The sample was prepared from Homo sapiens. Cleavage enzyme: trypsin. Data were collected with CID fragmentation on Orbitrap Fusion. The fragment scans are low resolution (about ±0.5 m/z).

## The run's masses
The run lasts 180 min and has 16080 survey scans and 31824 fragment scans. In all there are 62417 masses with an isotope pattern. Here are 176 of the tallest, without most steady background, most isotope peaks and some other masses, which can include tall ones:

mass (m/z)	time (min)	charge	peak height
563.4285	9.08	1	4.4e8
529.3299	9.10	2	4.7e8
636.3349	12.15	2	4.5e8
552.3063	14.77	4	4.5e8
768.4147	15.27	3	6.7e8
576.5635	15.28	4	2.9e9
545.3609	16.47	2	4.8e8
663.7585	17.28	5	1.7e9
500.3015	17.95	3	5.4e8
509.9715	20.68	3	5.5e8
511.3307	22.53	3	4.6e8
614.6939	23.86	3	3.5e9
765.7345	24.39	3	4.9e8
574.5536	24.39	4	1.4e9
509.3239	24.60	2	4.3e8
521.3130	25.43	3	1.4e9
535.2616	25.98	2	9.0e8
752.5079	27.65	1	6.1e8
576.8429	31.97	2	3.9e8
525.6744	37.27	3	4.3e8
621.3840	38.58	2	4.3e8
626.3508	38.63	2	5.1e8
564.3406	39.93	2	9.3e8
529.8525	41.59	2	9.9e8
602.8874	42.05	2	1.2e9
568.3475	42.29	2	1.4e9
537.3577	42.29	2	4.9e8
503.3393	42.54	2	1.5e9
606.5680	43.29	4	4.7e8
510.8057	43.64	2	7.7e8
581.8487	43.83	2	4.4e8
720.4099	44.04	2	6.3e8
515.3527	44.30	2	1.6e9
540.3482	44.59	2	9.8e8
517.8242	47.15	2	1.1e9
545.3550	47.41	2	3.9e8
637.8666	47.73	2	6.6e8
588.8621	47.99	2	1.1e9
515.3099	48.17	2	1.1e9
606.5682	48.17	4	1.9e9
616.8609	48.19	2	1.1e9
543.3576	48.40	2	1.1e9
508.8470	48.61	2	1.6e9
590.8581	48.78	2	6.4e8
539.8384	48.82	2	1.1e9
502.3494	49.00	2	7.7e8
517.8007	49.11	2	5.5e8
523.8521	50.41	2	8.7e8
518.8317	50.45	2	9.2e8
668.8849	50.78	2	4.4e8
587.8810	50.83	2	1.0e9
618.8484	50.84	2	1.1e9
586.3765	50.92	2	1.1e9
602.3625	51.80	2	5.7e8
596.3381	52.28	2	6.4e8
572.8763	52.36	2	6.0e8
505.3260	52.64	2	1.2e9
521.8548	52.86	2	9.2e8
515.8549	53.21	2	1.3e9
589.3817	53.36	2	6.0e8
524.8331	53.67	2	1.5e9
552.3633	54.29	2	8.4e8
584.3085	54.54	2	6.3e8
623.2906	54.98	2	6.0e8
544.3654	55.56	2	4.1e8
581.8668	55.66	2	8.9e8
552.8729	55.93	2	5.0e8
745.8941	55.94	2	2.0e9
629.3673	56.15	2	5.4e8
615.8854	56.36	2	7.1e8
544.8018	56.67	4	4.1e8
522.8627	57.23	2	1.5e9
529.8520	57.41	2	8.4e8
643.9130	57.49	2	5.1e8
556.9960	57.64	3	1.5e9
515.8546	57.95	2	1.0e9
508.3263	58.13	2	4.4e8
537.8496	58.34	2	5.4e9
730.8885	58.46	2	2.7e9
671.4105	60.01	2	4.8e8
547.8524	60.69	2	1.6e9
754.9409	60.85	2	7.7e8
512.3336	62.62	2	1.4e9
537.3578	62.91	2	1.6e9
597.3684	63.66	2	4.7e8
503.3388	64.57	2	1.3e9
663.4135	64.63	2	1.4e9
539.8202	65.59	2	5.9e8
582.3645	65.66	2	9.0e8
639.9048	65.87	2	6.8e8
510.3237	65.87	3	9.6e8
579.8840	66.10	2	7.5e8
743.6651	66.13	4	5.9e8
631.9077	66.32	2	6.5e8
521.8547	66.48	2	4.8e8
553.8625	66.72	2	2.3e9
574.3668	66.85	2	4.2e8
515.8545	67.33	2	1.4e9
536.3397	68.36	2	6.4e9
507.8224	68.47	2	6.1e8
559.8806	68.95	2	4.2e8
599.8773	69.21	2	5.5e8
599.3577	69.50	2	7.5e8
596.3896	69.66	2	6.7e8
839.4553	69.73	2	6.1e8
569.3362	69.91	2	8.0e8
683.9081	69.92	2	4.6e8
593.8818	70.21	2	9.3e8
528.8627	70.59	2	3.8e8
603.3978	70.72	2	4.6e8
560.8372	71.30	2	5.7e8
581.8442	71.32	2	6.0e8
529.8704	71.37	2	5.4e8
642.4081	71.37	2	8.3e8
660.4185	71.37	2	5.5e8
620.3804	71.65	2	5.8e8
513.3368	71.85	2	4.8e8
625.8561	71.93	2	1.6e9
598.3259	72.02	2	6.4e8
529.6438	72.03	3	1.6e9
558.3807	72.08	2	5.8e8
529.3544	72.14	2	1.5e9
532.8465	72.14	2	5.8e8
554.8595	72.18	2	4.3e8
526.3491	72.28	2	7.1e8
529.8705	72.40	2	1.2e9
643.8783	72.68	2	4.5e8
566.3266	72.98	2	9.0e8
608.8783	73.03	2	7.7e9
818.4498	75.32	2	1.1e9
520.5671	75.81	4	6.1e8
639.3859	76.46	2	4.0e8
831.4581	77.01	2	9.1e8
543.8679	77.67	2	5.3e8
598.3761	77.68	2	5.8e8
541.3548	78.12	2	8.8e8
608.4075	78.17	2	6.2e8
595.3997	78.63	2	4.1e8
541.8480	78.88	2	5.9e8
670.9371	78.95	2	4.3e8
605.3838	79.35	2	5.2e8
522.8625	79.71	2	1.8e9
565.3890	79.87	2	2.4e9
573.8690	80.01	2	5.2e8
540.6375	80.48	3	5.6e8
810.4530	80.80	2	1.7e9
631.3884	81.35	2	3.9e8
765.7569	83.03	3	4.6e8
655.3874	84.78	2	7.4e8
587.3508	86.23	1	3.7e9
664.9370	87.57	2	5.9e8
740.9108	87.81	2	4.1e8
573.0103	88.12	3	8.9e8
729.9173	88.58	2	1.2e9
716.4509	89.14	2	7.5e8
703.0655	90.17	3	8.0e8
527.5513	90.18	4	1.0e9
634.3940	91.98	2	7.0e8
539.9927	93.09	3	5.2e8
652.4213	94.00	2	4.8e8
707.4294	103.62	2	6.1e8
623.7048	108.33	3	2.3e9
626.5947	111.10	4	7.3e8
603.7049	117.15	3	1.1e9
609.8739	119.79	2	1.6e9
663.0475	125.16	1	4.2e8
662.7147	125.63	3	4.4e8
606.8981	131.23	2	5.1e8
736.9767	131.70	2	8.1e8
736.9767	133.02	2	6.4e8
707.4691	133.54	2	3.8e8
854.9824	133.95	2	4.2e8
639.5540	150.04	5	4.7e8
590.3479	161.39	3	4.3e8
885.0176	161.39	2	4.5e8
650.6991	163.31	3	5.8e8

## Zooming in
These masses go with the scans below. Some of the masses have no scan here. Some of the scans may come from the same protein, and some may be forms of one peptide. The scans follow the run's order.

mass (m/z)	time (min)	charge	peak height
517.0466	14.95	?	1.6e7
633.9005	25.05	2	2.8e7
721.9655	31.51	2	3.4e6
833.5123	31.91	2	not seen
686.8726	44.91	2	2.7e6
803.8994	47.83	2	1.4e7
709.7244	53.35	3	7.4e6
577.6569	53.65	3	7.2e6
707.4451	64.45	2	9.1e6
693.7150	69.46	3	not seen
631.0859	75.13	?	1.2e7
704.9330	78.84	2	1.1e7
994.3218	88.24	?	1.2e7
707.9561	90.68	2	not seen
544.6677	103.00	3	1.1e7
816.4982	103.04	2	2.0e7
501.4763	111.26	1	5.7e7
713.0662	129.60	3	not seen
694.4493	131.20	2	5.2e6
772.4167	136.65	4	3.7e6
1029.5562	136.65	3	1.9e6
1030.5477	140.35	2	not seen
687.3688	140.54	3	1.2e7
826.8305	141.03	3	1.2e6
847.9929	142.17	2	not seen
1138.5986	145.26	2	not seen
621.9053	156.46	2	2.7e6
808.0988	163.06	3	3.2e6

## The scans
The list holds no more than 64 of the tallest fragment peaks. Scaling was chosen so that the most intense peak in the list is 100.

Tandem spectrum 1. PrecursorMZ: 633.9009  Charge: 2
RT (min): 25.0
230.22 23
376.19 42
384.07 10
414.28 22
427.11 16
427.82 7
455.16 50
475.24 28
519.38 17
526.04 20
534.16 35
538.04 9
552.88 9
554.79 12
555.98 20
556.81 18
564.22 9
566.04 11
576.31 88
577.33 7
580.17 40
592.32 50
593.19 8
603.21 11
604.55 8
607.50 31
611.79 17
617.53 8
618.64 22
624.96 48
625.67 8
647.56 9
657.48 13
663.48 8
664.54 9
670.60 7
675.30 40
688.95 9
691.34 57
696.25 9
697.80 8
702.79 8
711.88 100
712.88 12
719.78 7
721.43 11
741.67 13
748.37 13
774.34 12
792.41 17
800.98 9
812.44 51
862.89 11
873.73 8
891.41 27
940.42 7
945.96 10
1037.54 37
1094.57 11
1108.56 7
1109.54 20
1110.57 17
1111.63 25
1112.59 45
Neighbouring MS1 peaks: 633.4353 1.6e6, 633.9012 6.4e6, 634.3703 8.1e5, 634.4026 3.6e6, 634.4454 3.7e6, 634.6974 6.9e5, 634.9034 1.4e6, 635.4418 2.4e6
Peptide: (+229.16)-PGAHVTVK(+229.16)
Assignment confidence: high
Annotated peaks: y1 at 376.19; y2 at 475.24; y3 at 576.31; y4 at 675.30; y5 at 812.44; y7 at 940.42; b2 at 384.07; b3 at 455.16; b4 at 592.32; b5 at 691.34; b6 at 792.41; b7 at 891.41; b6-H2O at 774.34; a5 at 663.48; prec-H2O²⁺ at 624.96; y3 iso1 at 577.33; b4 iso1 at 593.19

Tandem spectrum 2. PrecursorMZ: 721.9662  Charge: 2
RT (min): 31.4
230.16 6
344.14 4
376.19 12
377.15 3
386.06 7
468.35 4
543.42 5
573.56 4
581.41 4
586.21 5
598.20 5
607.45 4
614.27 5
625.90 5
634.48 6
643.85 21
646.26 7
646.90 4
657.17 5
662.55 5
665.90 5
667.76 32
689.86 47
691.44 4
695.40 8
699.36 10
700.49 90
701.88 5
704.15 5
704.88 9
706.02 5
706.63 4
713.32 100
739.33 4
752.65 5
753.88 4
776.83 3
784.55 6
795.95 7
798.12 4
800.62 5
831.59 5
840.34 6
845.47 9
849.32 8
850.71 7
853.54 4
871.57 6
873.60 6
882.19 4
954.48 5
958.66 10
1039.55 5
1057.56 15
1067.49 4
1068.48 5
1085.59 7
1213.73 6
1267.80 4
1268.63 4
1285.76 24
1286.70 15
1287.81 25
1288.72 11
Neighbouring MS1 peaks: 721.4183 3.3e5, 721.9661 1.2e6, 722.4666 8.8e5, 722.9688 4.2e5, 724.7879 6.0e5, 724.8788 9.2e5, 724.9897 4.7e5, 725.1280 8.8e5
Peptide: (+229.16)-RVIQNNLK(+229.16)
Assignment confidence: high
Annotated peaks: y1 at 376.19; y5 at 845.47; y6 at 958.66; y7 at 1057.56; b1 at 386.06; b3 at 598.20; b5 at 840.34; b6 at 954.48; b7 at 1067.49; y3-NH3 at 586.21; y4-H2O at 699.36; b2-NH3 at 468.35; b3-NH3 at 581.41; prec-H2O²⁺ at 713.32; y1 iso1 at 377.15

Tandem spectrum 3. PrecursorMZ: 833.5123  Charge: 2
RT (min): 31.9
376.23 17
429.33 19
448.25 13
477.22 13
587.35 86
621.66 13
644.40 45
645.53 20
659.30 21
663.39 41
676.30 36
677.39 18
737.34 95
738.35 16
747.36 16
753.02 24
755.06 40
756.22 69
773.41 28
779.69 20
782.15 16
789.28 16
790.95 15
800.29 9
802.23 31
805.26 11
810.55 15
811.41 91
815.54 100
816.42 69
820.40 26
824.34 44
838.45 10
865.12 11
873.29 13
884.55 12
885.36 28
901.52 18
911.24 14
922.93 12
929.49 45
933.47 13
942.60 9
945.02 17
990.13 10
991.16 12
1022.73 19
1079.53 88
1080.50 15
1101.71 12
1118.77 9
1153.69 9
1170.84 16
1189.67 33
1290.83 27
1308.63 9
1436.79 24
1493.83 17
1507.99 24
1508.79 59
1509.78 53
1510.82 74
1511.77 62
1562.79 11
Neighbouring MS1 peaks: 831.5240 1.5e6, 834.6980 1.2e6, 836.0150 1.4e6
Peptide: (+229.16)-K(+229.16)GPSTPYTK(+229.16)
Assignment confidence: high
Annotated peaks: y1 at 376.23; y2 at 477.22; y4 at 737.34; y5 at 838.45; y8 at 1079.53; b1 at 587.35; b2 at 644.40; b5 at 929.49; b7 at 1189.67; b8 at 1290.83; y5-H2O at 820.40; b4-H2O at 810.55; b4-NH3 at 811.41; a5 at 901.52; prec-H2O²⁺ at 824.34; b2 iso1 at 645.53; y4 iso1 at 738.35; y8 iso1 at 1080.50

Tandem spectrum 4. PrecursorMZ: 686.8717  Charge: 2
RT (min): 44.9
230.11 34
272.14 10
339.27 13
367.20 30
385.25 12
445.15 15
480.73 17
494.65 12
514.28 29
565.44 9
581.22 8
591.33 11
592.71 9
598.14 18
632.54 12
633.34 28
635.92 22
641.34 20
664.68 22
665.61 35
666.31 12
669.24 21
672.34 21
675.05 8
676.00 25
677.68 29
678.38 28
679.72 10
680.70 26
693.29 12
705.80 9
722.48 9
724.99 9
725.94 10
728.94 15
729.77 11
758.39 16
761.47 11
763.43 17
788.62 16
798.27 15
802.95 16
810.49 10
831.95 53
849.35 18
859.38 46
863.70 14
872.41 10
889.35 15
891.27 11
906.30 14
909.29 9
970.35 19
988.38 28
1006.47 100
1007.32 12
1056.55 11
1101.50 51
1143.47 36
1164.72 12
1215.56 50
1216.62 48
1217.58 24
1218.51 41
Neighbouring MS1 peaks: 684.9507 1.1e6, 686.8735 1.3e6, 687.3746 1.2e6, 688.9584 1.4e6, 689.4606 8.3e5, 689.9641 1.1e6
Peptide: (+229.16)-HFTC(+57.02)NVLPR
Assignment confidence: high
Annotated peaks: y2 at 272.14; y3 at 385.25; y6 at 758.39; y7 at 859.38; y8 at 1006.47; b1 at 367.20; b2 at 514.28; b5 at 889.35; b6 at 988.38; b7 at 1101.50; b5-NH3 at 872.41; b6-H2O at 970.35; a1 at 339.27; prec-H2O²⁺ at 677.68; y8 iso1 at 1007.32

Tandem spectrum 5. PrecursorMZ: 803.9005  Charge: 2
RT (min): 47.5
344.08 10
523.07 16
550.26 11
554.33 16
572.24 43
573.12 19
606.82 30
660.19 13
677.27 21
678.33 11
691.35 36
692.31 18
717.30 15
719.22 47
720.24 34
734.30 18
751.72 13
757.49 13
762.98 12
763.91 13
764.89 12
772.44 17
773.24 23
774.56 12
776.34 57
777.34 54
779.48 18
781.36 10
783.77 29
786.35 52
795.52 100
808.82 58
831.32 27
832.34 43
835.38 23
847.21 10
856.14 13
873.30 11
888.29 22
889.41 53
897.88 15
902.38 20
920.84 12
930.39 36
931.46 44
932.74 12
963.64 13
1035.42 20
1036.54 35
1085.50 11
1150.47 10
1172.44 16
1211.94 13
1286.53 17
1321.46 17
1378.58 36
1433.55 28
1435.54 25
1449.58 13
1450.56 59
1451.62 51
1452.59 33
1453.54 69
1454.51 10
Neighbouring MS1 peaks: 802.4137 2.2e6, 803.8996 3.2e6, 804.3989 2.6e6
Peptide: (+229.16)-GGGGNFGPGPGSNFR
Assignment confidence: high
Annotated peaks: y4 at 523.07; y6 at 677.27; y7 at 734.30; y8 at 831.32; y9 at 888.29; y10 at 1035.42; b2 at 344.08; b5 at 572.24; b6 at 719.22; b7 at 776.34; b8 at 873.30; b9 at 930.39; y7-NH3 at 717.30; a6 at 691.35; a9 at 902.38; b5 iso1 at 573.12; y6 iso1 at 678.33

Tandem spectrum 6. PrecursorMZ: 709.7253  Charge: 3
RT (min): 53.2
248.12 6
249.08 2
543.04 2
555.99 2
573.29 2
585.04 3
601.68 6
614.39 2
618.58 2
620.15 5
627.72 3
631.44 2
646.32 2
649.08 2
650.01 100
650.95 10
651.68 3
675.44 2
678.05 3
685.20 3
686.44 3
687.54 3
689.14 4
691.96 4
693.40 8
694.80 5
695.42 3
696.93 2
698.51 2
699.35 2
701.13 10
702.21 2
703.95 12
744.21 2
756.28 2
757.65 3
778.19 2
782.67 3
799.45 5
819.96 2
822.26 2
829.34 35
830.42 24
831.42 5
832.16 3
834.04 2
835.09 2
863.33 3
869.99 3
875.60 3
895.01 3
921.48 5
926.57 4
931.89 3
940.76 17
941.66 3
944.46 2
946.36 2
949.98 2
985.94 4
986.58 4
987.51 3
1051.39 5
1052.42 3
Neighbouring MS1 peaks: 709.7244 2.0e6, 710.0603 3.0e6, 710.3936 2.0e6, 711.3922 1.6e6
Peptide: (+229.16)-SRVERSAEGPGLPTGVER picked at isotope +1
Assignment confidence: low
Not ruled out: (+229.16)-TGRGMGGLFSVGETTAK(+229.16) - very low
Annotated peaks under the best match: b4 at 701.13; b6 at 944.46; b10²⁺ at 650.01; b6-H2O at 926.57; b4 iso1 at 702.21

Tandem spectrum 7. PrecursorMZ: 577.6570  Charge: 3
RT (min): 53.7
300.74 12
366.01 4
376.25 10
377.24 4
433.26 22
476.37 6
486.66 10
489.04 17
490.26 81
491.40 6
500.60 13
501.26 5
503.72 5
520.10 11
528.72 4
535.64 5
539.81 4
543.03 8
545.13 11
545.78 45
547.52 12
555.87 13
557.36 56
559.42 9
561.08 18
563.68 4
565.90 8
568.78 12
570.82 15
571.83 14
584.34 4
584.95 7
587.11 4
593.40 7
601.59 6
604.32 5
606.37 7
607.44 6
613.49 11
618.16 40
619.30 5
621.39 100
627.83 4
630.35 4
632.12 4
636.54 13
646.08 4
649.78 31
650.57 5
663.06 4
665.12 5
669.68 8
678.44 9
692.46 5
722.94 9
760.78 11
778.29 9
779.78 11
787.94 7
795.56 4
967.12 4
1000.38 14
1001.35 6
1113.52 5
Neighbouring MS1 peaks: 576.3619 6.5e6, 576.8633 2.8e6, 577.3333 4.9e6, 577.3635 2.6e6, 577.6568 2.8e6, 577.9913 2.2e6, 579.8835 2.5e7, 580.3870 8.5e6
Peptide: RHLIEMGYLQGGK(+229.16)
Assignment confidence: high
Annotated peaks: y1 at 376.25; y2 at 433.26; y3 at 490.26; y4 at 618.16; y7²⁺ at 476.37; y9²⁺ at 606.37; y10²⁺ at 663.06; y12²⁺ at 787.94; b8 at 1000.38; b8²⁺ at 500.60; b9 at 1113.52; b9²⁺ at 557.36; b10²⁺ at 621.39; b11²⁺ at 649.78; b12²⁺ at 678.44; y3 iso1 at 491.40; y4 iso1 at 619.30; b8 iso1 at 1001.35

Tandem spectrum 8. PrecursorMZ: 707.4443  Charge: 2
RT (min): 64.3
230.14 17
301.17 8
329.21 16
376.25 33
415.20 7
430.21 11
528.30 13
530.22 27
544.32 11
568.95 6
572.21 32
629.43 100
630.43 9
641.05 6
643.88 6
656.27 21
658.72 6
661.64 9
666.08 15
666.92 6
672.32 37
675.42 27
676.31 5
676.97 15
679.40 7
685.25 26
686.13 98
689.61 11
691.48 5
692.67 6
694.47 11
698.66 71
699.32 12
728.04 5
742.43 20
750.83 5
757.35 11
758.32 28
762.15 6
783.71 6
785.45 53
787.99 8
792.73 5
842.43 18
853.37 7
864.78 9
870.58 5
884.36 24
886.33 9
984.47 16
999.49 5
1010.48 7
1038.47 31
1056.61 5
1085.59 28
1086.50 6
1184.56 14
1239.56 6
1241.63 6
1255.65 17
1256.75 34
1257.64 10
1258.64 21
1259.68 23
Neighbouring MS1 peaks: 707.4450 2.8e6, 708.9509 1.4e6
Peptide: (+229.16)-VTNQIGPVK(+229.16)
Assignment confidence: high
Annotated peaks: y1 at 376.25; y3 at 572.21; y4 at 629.43; y5 at 742.43; y6 at 870.58; y7 at 984.47; y8 at 1085.59; b1 at 329.21; b2 at 430.21; b3 at 544.32; b4 at 672.32; b5 at 785.45; b6 at 842.43; b8 at 1038.47; a1 at 301.17; a8 at 1010.48; prec-H2O²⁺ at 698.66; y4 iso1 at 630.43; y8 iso1 at 1086.50

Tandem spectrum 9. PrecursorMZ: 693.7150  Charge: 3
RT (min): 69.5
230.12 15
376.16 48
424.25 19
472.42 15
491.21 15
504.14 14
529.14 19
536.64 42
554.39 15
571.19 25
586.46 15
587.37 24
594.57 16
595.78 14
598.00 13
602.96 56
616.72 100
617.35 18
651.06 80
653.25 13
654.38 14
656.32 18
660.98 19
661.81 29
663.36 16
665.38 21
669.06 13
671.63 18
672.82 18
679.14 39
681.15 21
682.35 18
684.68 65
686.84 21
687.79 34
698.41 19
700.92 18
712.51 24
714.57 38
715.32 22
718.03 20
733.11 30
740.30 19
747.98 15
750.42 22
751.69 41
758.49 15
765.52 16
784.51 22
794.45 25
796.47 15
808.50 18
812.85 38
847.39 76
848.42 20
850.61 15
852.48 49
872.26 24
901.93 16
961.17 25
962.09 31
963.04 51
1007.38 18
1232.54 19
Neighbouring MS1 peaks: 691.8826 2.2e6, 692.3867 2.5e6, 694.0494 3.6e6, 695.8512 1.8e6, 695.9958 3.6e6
Peptide: (+229.16)-K(+229.16)PTWTC(+57.02)PVC(+57.02)DK(+229.16)
Assignment confidence: high
Annotated peaks: y1 at 376.16; y2 at 491.21; y3 at 651.06; y4 at 750.42; y5 at 847.39; y5²⁺ at 424.25; y6 at 1007.38; y6²⁺ at 504.14; y9²⁺ at 698.41; b1 at 587.37; b2 at 684.68; b5²⁺ at 536.64; b6 at 1232.54; b6²⁺ at 616.72; b7²⁺ at 665.38; b8²⁺ at 714.57; b10²⁺ at 852.48; b7-H2O²⁺ or a2 at 656.32; prec-H2O³⁺ at 687.79; y5 iso1 at 848.42

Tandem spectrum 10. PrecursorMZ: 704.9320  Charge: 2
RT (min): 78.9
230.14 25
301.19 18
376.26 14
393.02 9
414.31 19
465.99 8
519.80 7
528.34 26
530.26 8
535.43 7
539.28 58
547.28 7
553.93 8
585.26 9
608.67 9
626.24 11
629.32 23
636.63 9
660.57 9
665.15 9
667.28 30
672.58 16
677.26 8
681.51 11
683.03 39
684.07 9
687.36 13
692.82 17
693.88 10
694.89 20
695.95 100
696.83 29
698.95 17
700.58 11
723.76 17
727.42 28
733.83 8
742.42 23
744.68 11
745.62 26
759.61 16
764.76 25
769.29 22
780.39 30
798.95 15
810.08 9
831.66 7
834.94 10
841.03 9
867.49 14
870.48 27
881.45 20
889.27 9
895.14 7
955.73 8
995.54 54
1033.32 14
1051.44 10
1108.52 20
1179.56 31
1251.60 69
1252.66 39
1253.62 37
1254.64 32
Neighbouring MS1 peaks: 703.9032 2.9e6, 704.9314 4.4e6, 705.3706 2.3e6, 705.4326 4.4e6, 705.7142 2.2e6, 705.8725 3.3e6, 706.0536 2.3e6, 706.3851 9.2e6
Peptide: (+229.16)-ALNTLQYK(+229.16)
Assignment confidence: high
Annotated peaks: y1 at 376.26; y2 at 539.28; y3 at 667.28; y4 at 780.39; y5 at 881.45; y6 at 995.54; y7 at 1108.52; b1 at 301.19; b2 at 414.31; b3 at 528.34; b4 at 629.32; b5 at 742.42; b6 at 870.48; prec-H2O²⁺ at 695.95

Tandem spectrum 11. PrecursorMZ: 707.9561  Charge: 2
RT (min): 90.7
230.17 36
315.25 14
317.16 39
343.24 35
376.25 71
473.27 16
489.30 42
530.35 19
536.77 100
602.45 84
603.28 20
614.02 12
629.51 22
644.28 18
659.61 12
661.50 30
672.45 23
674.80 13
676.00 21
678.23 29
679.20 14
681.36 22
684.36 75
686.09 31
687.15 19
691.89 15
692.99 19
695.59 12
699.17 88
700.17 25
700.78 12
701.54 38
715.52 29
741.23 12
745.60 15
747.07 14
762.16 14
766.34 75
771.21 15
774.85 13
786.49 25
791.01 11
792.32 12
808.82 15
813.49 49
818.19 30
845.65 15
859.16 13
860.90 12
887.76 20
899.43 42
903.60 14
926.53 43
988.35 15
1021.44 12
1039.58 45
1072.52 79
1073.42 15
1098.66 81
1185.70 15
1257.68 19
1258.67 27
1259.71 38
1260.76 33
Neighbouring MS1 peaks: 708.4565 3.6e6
Peptide: (+229.16)-SPNTAILIK(+229.16)
Assignment confidence: high
Annotated peaks: y1 at 376.25; y2 at 489.30; y3 at 602.45; y4 at 715.52; y5 at 786.49; y8 at 1098.66; b1 at 317.16; b6 at 813.49; b7 at 926.53; b8 at 1039.58; prec-H2O²⁺ at 699.17; y3 iso1 at 603.28

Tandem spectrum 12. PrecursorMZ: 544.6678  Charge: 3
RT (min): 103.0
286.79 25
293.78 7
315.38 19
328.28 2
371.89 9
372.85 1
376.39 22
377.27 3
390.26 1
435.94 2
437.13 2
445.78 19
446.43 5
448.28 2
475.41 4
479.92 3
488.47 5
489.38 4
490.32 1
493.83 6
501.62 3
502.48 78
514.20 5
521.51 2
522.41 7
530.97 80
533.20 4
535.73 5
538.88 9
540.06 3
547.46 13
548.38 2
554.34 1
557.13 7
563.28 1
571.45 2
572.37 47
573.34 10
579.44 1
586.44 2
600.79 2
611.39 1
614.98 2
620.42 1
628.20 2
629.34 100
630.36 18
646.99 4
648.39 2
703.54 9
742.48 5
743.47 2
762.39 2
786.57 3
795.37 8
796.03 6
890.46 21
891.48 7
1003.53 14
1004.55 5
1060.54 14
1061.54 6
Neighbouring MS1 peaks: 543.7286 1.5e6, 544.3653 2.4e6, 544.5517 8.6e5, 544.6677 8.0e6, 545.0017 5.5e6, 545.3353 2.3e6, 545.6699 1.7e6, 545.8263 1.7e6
Compared with scan 8, this peptide measures about 218.11 Da heavier. The peaks in common include that scan's y1, y3, y4 and y5. Moved by the same mass: scan 8's b1 to 547.46 (b3 here), b2 to 648.39 (b4 here), b3 to 762.39 (b5 here), b4 to 890.46 (b6 here), b5 to 1003.53 (b7 here).
Peptide: (+229.16)-FAVTNQIGPVK(+229.16)
Assignment confidence: high
Annotated peaks: y1 at 376.39; y2 at 475.41; y3 at 572.37; y3²⁺ at 286.79; y4 at 629.34; y4²⁺ at 315.38; y5 at 742.48; y5²⁺ at 371.89; b2 at 448.28; b3 at 547.46; b4 at 648.39; b5 at 762.39; b6 at 890.46; b6²⁺ at 445.78; b7 at 1003.53; b7²⁺ at 502.48; b8 at 1060.54; b8²⁺ at 530.97; prec-H2O³⁺ at 538.88; b3 iso1 at 548.38; y3 iso1 at 573.34; y5 iso1 at 743.47; b6 iso1 at 891.48; b7 iso1 at 1004.55; b8 iso1 at 1061.54

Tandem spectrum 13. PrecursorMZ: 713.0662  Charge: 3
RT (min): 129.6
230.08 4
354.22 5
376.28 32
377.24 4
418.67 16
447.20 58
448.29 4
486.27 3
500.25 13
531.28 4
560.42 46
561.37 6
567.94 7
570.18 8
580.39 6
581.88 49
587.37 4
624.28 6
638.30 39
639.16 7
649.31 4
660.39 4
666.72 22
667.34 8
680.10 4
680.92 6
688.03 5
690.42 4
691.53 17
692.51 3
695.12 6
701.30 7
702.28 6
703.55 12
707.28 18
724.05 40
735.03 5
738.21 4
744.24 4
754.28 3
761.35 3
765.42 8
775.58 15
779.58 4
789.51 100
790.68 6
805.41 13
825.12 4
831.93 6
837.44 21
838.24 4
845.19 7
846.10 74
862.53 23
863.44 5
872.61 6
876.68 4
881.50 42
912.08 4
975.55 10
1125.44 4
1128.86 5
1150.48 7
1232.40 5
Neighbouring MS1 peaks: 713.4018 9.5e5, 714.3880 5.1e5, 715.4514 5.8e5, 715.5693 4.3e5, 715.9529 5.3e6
Peptide: (+229.16)-INIHEYYLGNMLAK(+229.16)
Assignment confidence: high
Annotated peaks: y1 at 376.28; y2 at 447.20; y3 at 560.42; y4 at 691.53; y5 at 805.41; y6 at 862.53; y7 at 975.55; b4²⁺ at 354.22; b5²⁺ at 418.67; b6²⁺ at 500.25; b7²⁺ at 581.88; b8²⁺ at 638.30; b9²⁺ at 666.72; b10²⁺ at 724.05; b11²⁺ at 789.51; b12²⁺ at 846.10; b13²⁺ at 881.50; y11-H2O²⁺ at 775.58; b4-NH3 at 690.42; y1 iso1 at 377.24; y2 iso1 at 448.29; y3 iso1 at 561.37; y4 iso1 at 692.51; y6 iso1 at 863.44

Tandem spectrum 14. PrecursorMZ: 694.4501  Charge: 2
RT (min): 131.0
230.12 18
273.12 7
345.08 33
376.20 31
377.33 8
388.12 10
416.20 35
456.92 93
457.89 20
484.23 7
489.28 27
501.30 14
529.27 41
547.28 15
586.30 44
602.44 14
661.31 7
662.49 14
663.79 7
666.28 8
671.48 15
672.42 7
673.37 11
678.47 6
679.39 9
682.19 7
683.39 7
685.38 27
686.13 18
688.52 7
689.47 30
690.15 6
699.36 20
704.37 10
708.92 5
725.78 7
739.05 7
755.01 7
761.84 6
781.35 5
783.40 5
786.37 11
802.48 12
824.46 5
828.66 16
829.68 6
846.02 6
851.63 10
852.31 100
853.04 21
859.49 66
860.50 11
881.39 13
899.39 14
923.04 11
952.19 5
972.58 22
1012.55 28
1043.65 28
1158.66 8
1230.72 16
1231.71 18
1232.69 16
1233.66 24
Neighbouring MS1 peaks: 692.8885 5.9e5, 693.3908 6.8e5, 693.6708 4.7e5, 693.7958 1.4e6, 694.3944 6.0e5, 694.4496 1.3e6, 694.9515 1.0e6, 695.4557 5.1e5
Peptide: (+229.16)-DAIGISLLK(+229.16)
Assignment confidence: high
Annotated peaks: y1 at 376.20; y2 at 489.28; y3 at 602.44; y4 at 689.47; y5 at 802.48; y6 at 859.49; y7 at 972.58; y8 at 1043.65; b1 at 345.08; b2 at 416.20; b3 at 529.27; b4 at 586.30; b5 at 699.36; b6 at 786.37; b7 at 899.39; b8 at 1012.55; b7-H2O at 881.39; a2 at 388.12; a3 at 501.30; prec-H2O²⁺ at 685.38; y1 iso1 at 377.33; y6 iso1 at 860.50

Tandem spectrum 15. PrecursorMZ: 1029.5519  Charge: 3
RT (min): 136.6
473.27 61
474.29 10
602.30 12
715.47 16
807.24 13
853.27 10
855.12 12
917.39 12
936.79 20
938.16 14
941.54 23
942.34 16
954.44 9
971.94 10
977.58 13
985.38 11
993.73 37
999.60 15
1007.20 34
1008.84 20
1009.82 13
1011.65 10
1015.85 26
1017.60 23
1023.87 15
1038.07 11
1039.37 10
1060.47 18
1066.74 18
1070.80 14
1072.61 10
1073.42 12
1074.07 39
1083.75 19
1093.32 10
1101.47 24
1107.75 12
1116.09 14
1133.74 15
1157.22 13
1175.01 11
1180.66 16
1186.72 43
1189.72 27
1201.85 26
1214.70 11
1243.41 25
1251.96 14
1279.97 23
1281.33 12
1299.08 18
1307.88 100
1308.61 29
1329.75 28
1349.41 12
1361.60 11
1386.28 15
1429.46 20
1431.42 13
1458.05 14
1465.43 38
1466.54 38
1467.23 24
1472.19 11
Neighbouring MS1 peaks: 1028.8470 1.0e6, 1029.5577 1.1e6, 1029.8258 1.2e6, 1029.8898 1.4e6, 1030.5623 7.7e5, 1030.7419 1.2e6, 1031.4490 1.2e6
Peptide: (+229.16)-SLVQNNC(+57.02)LSRPNIFLC(+57.02)PEIEPK(+229.16)
Assignment confidence: fairly high
Annotated peaks: y2 at 473.27; y3 at 602.30; y4 at 715.47; y6 at 941.54; y7 at 1101.47; y8 at 1214.70; y9 at 1361.60; y19²⁺ at 1279.97; b12²⁺ at 807.24; b15²⁺ at 993.73; b16²⁺ at 1073.42; b18²⁺ at 1186.72; b19²⁺ at 1243.41; b20²⁺ at 1307.88; prec-H2O³⁺ at 1023.87; y2 iso1 at 474.29

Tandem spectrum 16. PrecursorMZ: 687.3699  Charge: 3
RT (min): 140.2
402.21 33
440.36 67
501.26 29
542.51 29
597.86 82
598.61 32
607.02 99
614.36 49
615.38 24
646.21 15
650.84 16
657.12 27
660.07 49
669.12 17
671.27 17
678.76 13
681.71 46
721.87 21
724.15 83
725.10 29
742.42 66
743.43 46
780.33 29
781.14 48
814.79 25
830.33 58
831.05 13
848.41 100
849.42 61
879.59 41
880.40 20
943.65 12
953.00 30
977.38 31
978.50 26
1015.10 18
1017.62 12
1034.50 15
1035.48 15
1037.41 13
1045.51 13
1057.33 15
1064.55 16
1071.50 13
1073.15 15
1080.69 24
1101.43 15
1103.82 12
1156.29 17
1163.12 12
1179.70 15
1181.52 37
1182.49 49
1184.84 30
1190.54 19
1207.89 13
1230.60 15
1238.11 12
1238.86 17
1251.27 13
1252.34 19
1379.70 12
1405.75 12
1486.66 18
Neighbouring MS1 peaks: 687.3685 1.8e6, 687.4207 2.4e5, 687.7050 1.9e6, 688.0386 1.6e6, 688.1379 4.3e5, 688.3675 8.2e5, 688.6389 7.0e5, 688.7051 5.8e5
Peptide: (+229.16)-GFLWDEGFHQLVVQR
Assignment confidence: high
Annotated peaks: y3 at 402.21; y4 at 501.26; y5 at 614.36; y6 at 742.42; y7²⁺ at 440.36; y9²⁺ at 542.51; y10²⁺ at 607.02; b5 at 848.41; b6 at 977.38; b7 at 1034.50; b8 at 1181.52; b9²⁺ at 660.07; b10²⁺ at 724.15; b11²⁺ at 780.33; b14²⁺ at 943.65; b9-H2O²⁺ at 650.84; b12²⁺ or b5-H2O at 830.33; b13²⁺ or y7 at 879.59; prec-H2O³⁺ at 681.71; y5 iso1 at 615.38; b5 iso1 at 849.42

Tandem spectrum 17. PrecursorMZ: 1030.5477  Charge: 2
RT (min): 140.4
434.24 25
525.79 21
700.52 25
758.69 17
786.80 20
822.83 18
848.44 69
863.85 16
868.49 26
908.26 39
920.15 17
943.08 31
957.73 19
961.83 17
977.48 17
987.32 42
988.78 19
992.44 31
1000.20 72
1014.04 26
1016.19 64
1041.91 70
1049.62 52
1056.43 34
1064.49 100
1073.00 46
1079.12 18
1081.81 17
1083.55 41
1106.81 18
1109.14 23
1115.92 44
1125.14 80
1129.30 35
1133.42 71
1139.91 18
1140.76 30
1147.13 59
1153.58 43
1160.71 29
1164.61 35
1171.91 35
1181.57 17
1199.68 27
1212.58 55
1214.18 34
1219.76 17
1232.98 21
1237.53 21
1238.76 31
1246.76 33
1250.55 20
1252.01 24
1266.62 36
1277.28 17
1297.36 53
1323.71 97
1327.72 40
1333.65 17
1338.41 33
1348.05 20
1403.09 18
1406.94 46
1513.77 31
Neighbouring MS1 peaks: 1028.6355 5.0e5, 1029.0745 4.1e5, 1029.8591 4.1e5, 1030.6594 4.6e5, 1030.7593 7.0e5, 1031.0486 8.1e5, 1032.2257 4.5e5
Same neutral mass as scan 16, in a different charge state and at about the same time. Shared peaks include that scan's b5, b6 and b8.
Peptide: (+229.16)-GFLWDEGFHQLVVQR
Assignment confidence: fairly high
Annotated peaks: y9 at 1083.55; y10 at 1212.58; y11 at 1327.72; y12 at 1513.77; b2 at 434.24; b5 at 848.44; b6 at 977.48; b8 at 1181.57

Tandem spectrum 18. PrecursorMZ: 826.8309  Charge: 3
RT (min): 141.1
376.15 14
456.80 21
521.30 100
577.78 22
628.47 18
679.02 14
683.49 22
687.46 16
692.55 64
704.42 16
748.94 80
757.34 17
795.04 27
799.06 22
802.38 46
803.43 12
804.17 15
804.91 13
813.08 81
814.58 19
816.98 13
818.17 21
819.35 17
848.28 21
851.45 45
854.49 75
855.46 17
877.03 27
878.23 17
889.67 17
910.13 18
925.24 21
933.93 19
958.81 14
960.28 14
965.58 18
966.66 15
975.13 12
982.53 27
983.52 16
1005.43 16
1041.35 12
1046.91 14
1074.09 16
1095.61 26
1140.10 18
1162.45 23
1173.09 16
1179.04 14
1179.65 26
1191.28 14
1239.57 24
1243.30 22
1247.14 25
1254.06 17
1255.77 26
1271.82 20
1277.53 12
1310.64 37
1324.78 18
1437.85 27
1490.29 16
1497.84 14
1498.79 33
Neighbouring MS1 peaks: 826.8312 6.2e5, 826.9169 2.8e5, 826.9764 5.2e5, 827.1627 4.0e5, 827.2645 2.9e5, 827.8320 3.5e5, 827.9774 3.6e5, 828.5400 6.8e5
Peptide: (+229.16)-LK(+229.16)PEDITQIQPQQ(+0.98)LVLR
Assignment confidence: low
Not ruled out: (+229.16)-LK(+229.16)PEDITQIQPQ(+0.98)QLVLR - very low
Annotated peaks under the best match: y6 at 757.34; y7 at 854.49; y8 at 982.53; y9 at 1095.61; y11 at 1324.78; y12 at 1437.85; b5²⁺ at 521.30; b6²⁺ at 577.78; b7 at 1255.77; b7²⁺ at 628.47; b8²⁺ at 692.55; b9²⁺ at 748.94; b10²⁺ at 813.08; b14²⁺ at 1046.91; b10-H2O²⁺ at 804.17; b2-NH3 or b8-H2O²⁺ at 683.49; y7 iso1 at 855.46; y8 iso1 at 983.52

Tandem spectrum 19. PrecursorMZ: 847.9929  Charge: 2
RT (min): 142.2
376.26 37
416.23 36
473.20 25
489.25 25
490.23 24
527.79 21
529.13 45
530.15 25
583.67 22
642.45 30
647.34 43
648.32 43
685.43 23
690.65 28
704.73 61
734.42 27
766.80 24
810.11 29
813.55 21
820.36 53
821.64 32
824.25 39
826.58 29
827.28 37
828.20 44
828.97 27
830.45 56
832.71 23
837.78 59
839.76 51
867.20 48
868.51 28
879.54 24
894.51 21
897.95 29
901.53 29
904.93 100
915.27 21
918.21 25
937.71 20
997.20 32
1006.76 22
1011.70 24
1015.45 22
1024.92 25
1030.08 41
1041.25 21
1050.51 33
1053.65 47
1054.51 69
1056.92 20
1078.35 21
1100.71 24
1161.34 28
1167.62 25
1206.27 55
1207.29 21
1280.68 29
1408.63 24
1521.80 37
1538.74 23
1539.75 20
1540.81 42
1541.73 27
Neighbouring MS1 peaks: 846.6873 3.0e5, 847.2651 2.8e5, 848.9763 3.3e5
Peptide: (+229.16)-GEILWSHLELLR
Assignment confidence: high
Annotated peaks: y7 at 867.20; y8 at 1053.65; y11 at 1408.63; b2 at 416.23; b3 at 529.13; b4 at 642.45; b5 at 828.20; b6 at 915.27; y9²⁺ or b8²⁺ at 583.67; y11²⁺ or b10²⁺ at 704.73; prec-NH3²⁺ at 839.76

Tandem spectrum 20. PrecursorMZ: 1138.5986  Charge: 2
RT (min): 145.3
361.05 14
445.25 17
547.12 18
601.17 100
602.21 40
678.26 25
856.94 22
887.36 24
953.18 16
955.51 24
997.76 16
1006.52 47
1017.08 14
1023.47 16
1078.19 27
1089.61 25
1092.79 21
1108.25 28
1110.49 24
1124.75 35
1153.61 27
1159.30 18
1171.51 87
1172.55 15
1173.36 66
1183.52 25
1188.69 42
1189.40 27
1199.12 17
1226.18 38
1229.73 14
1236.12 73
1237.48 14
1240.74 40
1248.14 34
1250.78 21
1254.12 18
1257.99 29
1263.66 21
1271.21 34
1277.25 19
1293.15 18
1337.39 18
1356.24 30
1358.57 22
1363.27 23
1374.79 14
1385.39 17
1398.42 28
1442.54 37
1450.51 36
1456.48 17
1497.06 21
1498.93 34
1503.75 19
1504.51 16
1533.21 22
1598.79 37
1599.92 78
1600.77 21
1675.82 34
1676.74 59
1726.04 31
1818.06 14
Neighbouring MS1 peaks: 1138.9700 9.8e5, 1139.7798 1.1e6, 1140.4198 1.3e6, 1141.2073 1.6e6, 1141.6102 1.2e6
Peptide: (+229.16)-MVSMPQTTAGTILDGVNVGR
Assignment confidence: fairly high
Annotated peaks: y4 at 445.25; y6 at 601.17; y12 at 1171.51; y16 at 1598.79; b1 at 361.05; b3 at 547.12; b4 at 678.26; b14 at 1675.82; y12-H2O at 1153.61; b9-NH3 at 1159.30; y6 iso1 at 602.21; y12 iso1 at 1172.55

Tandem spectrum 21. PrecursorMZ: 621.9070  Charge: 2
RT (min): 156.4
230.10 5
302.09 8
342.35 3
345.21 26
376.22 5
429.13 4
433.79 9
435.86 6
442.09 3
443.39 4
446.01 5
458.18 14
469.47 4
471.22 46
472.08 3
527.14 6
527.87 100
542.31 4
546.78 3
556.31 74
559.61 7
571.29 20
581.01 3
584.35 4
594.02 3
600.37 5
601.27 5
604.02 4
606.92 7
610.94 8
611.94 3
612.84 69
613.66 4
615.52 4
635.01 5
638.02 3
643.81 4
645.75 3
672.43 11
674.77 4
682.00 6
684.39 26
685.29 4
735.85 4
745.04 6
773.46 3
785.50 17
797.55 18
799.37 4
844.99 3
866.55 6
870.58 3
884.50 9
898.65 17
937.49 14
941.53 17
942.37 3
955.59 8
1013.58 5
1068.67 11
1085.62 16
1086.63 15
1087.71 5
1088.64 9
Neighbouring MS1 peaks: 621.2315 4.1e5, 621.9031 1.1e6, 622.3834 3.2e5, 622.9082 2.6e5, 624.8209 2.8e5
Peptide: (+229.16)-DILILSALR
Assignment confidence: fairly high
Annotated peaks: y6 at 672.43; y7 at 785.50; y8 at 898.65; b1 at 345.21; b2 at 458.18; b3 at 571.29; b4 at 684.39; b5 at 797.55; b6 at 884.50; b7 at 955.59; b8 at 1068.67; y5-NH3 at 542.31; b6-H2O at 866.55; b7-H2O at 937.49; prec-H2O²⁺ at 612.84; b4 iso1 at 685.29

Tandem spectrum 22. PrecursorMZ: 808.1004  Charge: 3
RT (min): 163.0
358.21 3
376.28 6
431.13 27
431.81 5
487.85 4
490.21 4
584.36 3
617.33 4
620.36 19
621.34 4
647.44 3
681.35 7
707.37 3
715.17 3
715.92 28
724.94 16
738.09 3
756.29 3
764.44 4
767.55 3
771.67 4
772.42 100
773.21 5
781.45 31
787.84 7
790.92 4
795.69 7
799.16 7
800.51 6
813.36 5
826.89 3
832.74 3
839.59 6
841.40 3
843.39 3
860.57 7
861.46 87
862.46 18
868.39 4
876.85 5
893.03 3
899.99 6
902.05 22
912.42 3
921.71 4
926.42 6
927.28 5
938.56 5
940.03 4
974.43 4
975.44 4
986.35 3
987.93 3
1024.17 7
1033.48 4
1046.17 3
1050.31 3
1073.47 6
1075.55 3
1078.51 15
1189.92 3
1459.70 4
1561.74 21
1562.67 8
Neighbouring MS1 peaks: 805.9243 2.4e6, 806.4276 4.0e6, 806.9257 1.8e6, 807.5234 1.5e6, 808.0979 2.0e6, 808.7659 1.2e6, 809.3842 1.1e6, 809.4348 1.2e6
Peptide: (+229.16)-ASPVNDIFC(+57.02)QSLPGSPFK(+229.16)
Assignment confidence: high
Annotated peaks: y1 at 376.28; y3 at 620.36; y4 at 707.37; y5 at 764.44; y6 at 861.46; y6²⁺ at 431.13; y7²⁺ at 487.85; b4 at 584.36; b6 at 813.36; b7 at 926.42; b8 at 1073.47; b9²⁺ at 617.33; b11²⁺ at 724.94; b12 at 1561.74; b12²⁺ at 781.45; b15²⁺ at 902.05; b17²⁺ at 1024.17; y1-H2O at 358.21; b11-H2O²⁺ at 715.92; b12-H2O²⁺ at 772.42; y3 iso1 at 621.34; y6 iso1 at 862.46; b12 iso1 at 1562.67

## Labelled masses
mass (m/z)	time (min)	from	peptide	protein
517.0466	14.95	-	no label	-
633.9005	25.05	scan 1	(+229.16)-PGAHVTVK(+229.16)	HNRNPA2B1
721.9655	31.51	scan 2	(+229.16)-RVIQNNLK(+229.16)	NID2
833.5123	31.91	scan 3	(+229.16)-K(+229.16)GPSTPYTK(+229.16)	SMARCC2
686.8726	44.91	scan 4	(+229.16)-HFTC(+57.02)NVLPR	GBE1
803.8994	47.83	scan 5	(+229.16)-GGGGNFGPGPGSNFR	HNRNPA2B1
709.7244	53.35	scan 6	(+229.16)-SRVERSAEGPGLPTGVER picked at isotope +1 (only a guess)	SVIL, if the peptide is right
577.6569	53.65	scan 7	RHLIEMGYLQGGK(+229.16)	CMAS
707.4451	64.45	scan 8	(+229.16)-VTNQIGPVK(+229.16)	NID2
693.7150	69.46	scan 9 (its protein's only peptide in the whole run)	(+229.16)-K(+229.16)PTWTC(+57.02)PVC(+57.02)DK(+229.16)	PIAS3 (rests on one peptide)
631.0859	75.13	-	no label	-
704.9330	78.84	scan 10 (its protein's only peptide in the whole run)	(+229.16)-ALNTLQYK(+229.16)	APPL1 (rests on one peptide)
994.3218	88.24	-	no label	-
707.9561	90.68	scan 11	(+229.16)-SPNTAILIK(+229.16)	SRCIN1
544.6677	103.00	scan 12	(+229.16)-FAVTNQIGPVK(+229.16)	NID2
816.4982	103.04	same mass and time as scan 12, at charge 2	(+229.16)-FAVTNQIGPVK(+229.16)	NID2
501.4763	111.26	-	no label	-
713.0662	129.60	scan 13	(+229.16)-INIHEYYLGNMLAK(+229.16)	ERLEC1
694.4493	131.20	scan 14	(+229.16)-DAIGISLLK(+229.16)	CMAS
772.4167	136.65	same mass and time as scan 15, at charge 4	(+229.16)-SLVQNNC(+57.02)LSRPNIFLC(+57.02)PEIEPK(+229.16)	SMARCC2
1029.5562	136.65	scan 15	(+229.16)-SLVQNNC(+57.02)LSRPNIFLC(+57.02)PEIEPK(+229.16)	SMARCC2
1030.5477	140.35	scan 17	(+229.16)-GFLWDEGFHQLVVQR	MOGS
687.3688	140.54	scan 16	(+229.16)-GFLWDEGFHQLVVQR	MOGS
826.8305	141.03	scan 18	(+229.16)-LK(+229.16)PEDITQIQPQQ(+0.98)LVLR (site uncertain)	ITGB1
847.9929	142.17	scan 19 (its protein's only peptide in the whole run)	(+229.16)-GEILWSHLELLR	GABPA (rests on one peptide)
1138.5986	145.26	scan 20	(+229.16)-MVSMPQTTAGTILDGVNVGR	SVIL
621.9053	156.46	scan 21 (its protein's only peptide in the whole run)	(+229.16)-DILILSALR	IFI44L (rests on one peptide)
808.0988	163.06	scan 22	(+229.16)-ASPVNDIFC(+57.02)QSLPGSPFK(+229.16)	ERLEC1

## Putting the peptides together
- Scans 1 and 5: 2 peptides of Heterogeneous nuclear ribonucleoproteins A2/B1 (HNRNPA2B1, P22626). These scans cover residues 105-112 and 214-228 of its 353 residues.
- Scans 2, 8 and 12: 3 peptides of Nidogen-2 (NID2, Q14112). These scans cover residues 742-752 and 1309-1316 of its 1375 residues.
- Scans 3 and 15: 2 peptides of SWI/SNF complex subunit SMARCC2 (SMARCC2, Q8TAQ2). These scans cover residues 130-151 and 318-326 of its 1214 residues.
- Scans 7 and 14: 2 peptides of N-acylneuraminate cytidylyltransferase (CMAS, Q8NFW8). These scans cover residues 222-234 and 307-315 of its 434 residues.
- Scans 13 and 22: 2 peptides of Endoplasmic reticulum lectin 1 (ERLEC1, Q96DZ1). These scans cover residues 144-157 and 253-270 of its 483 residues.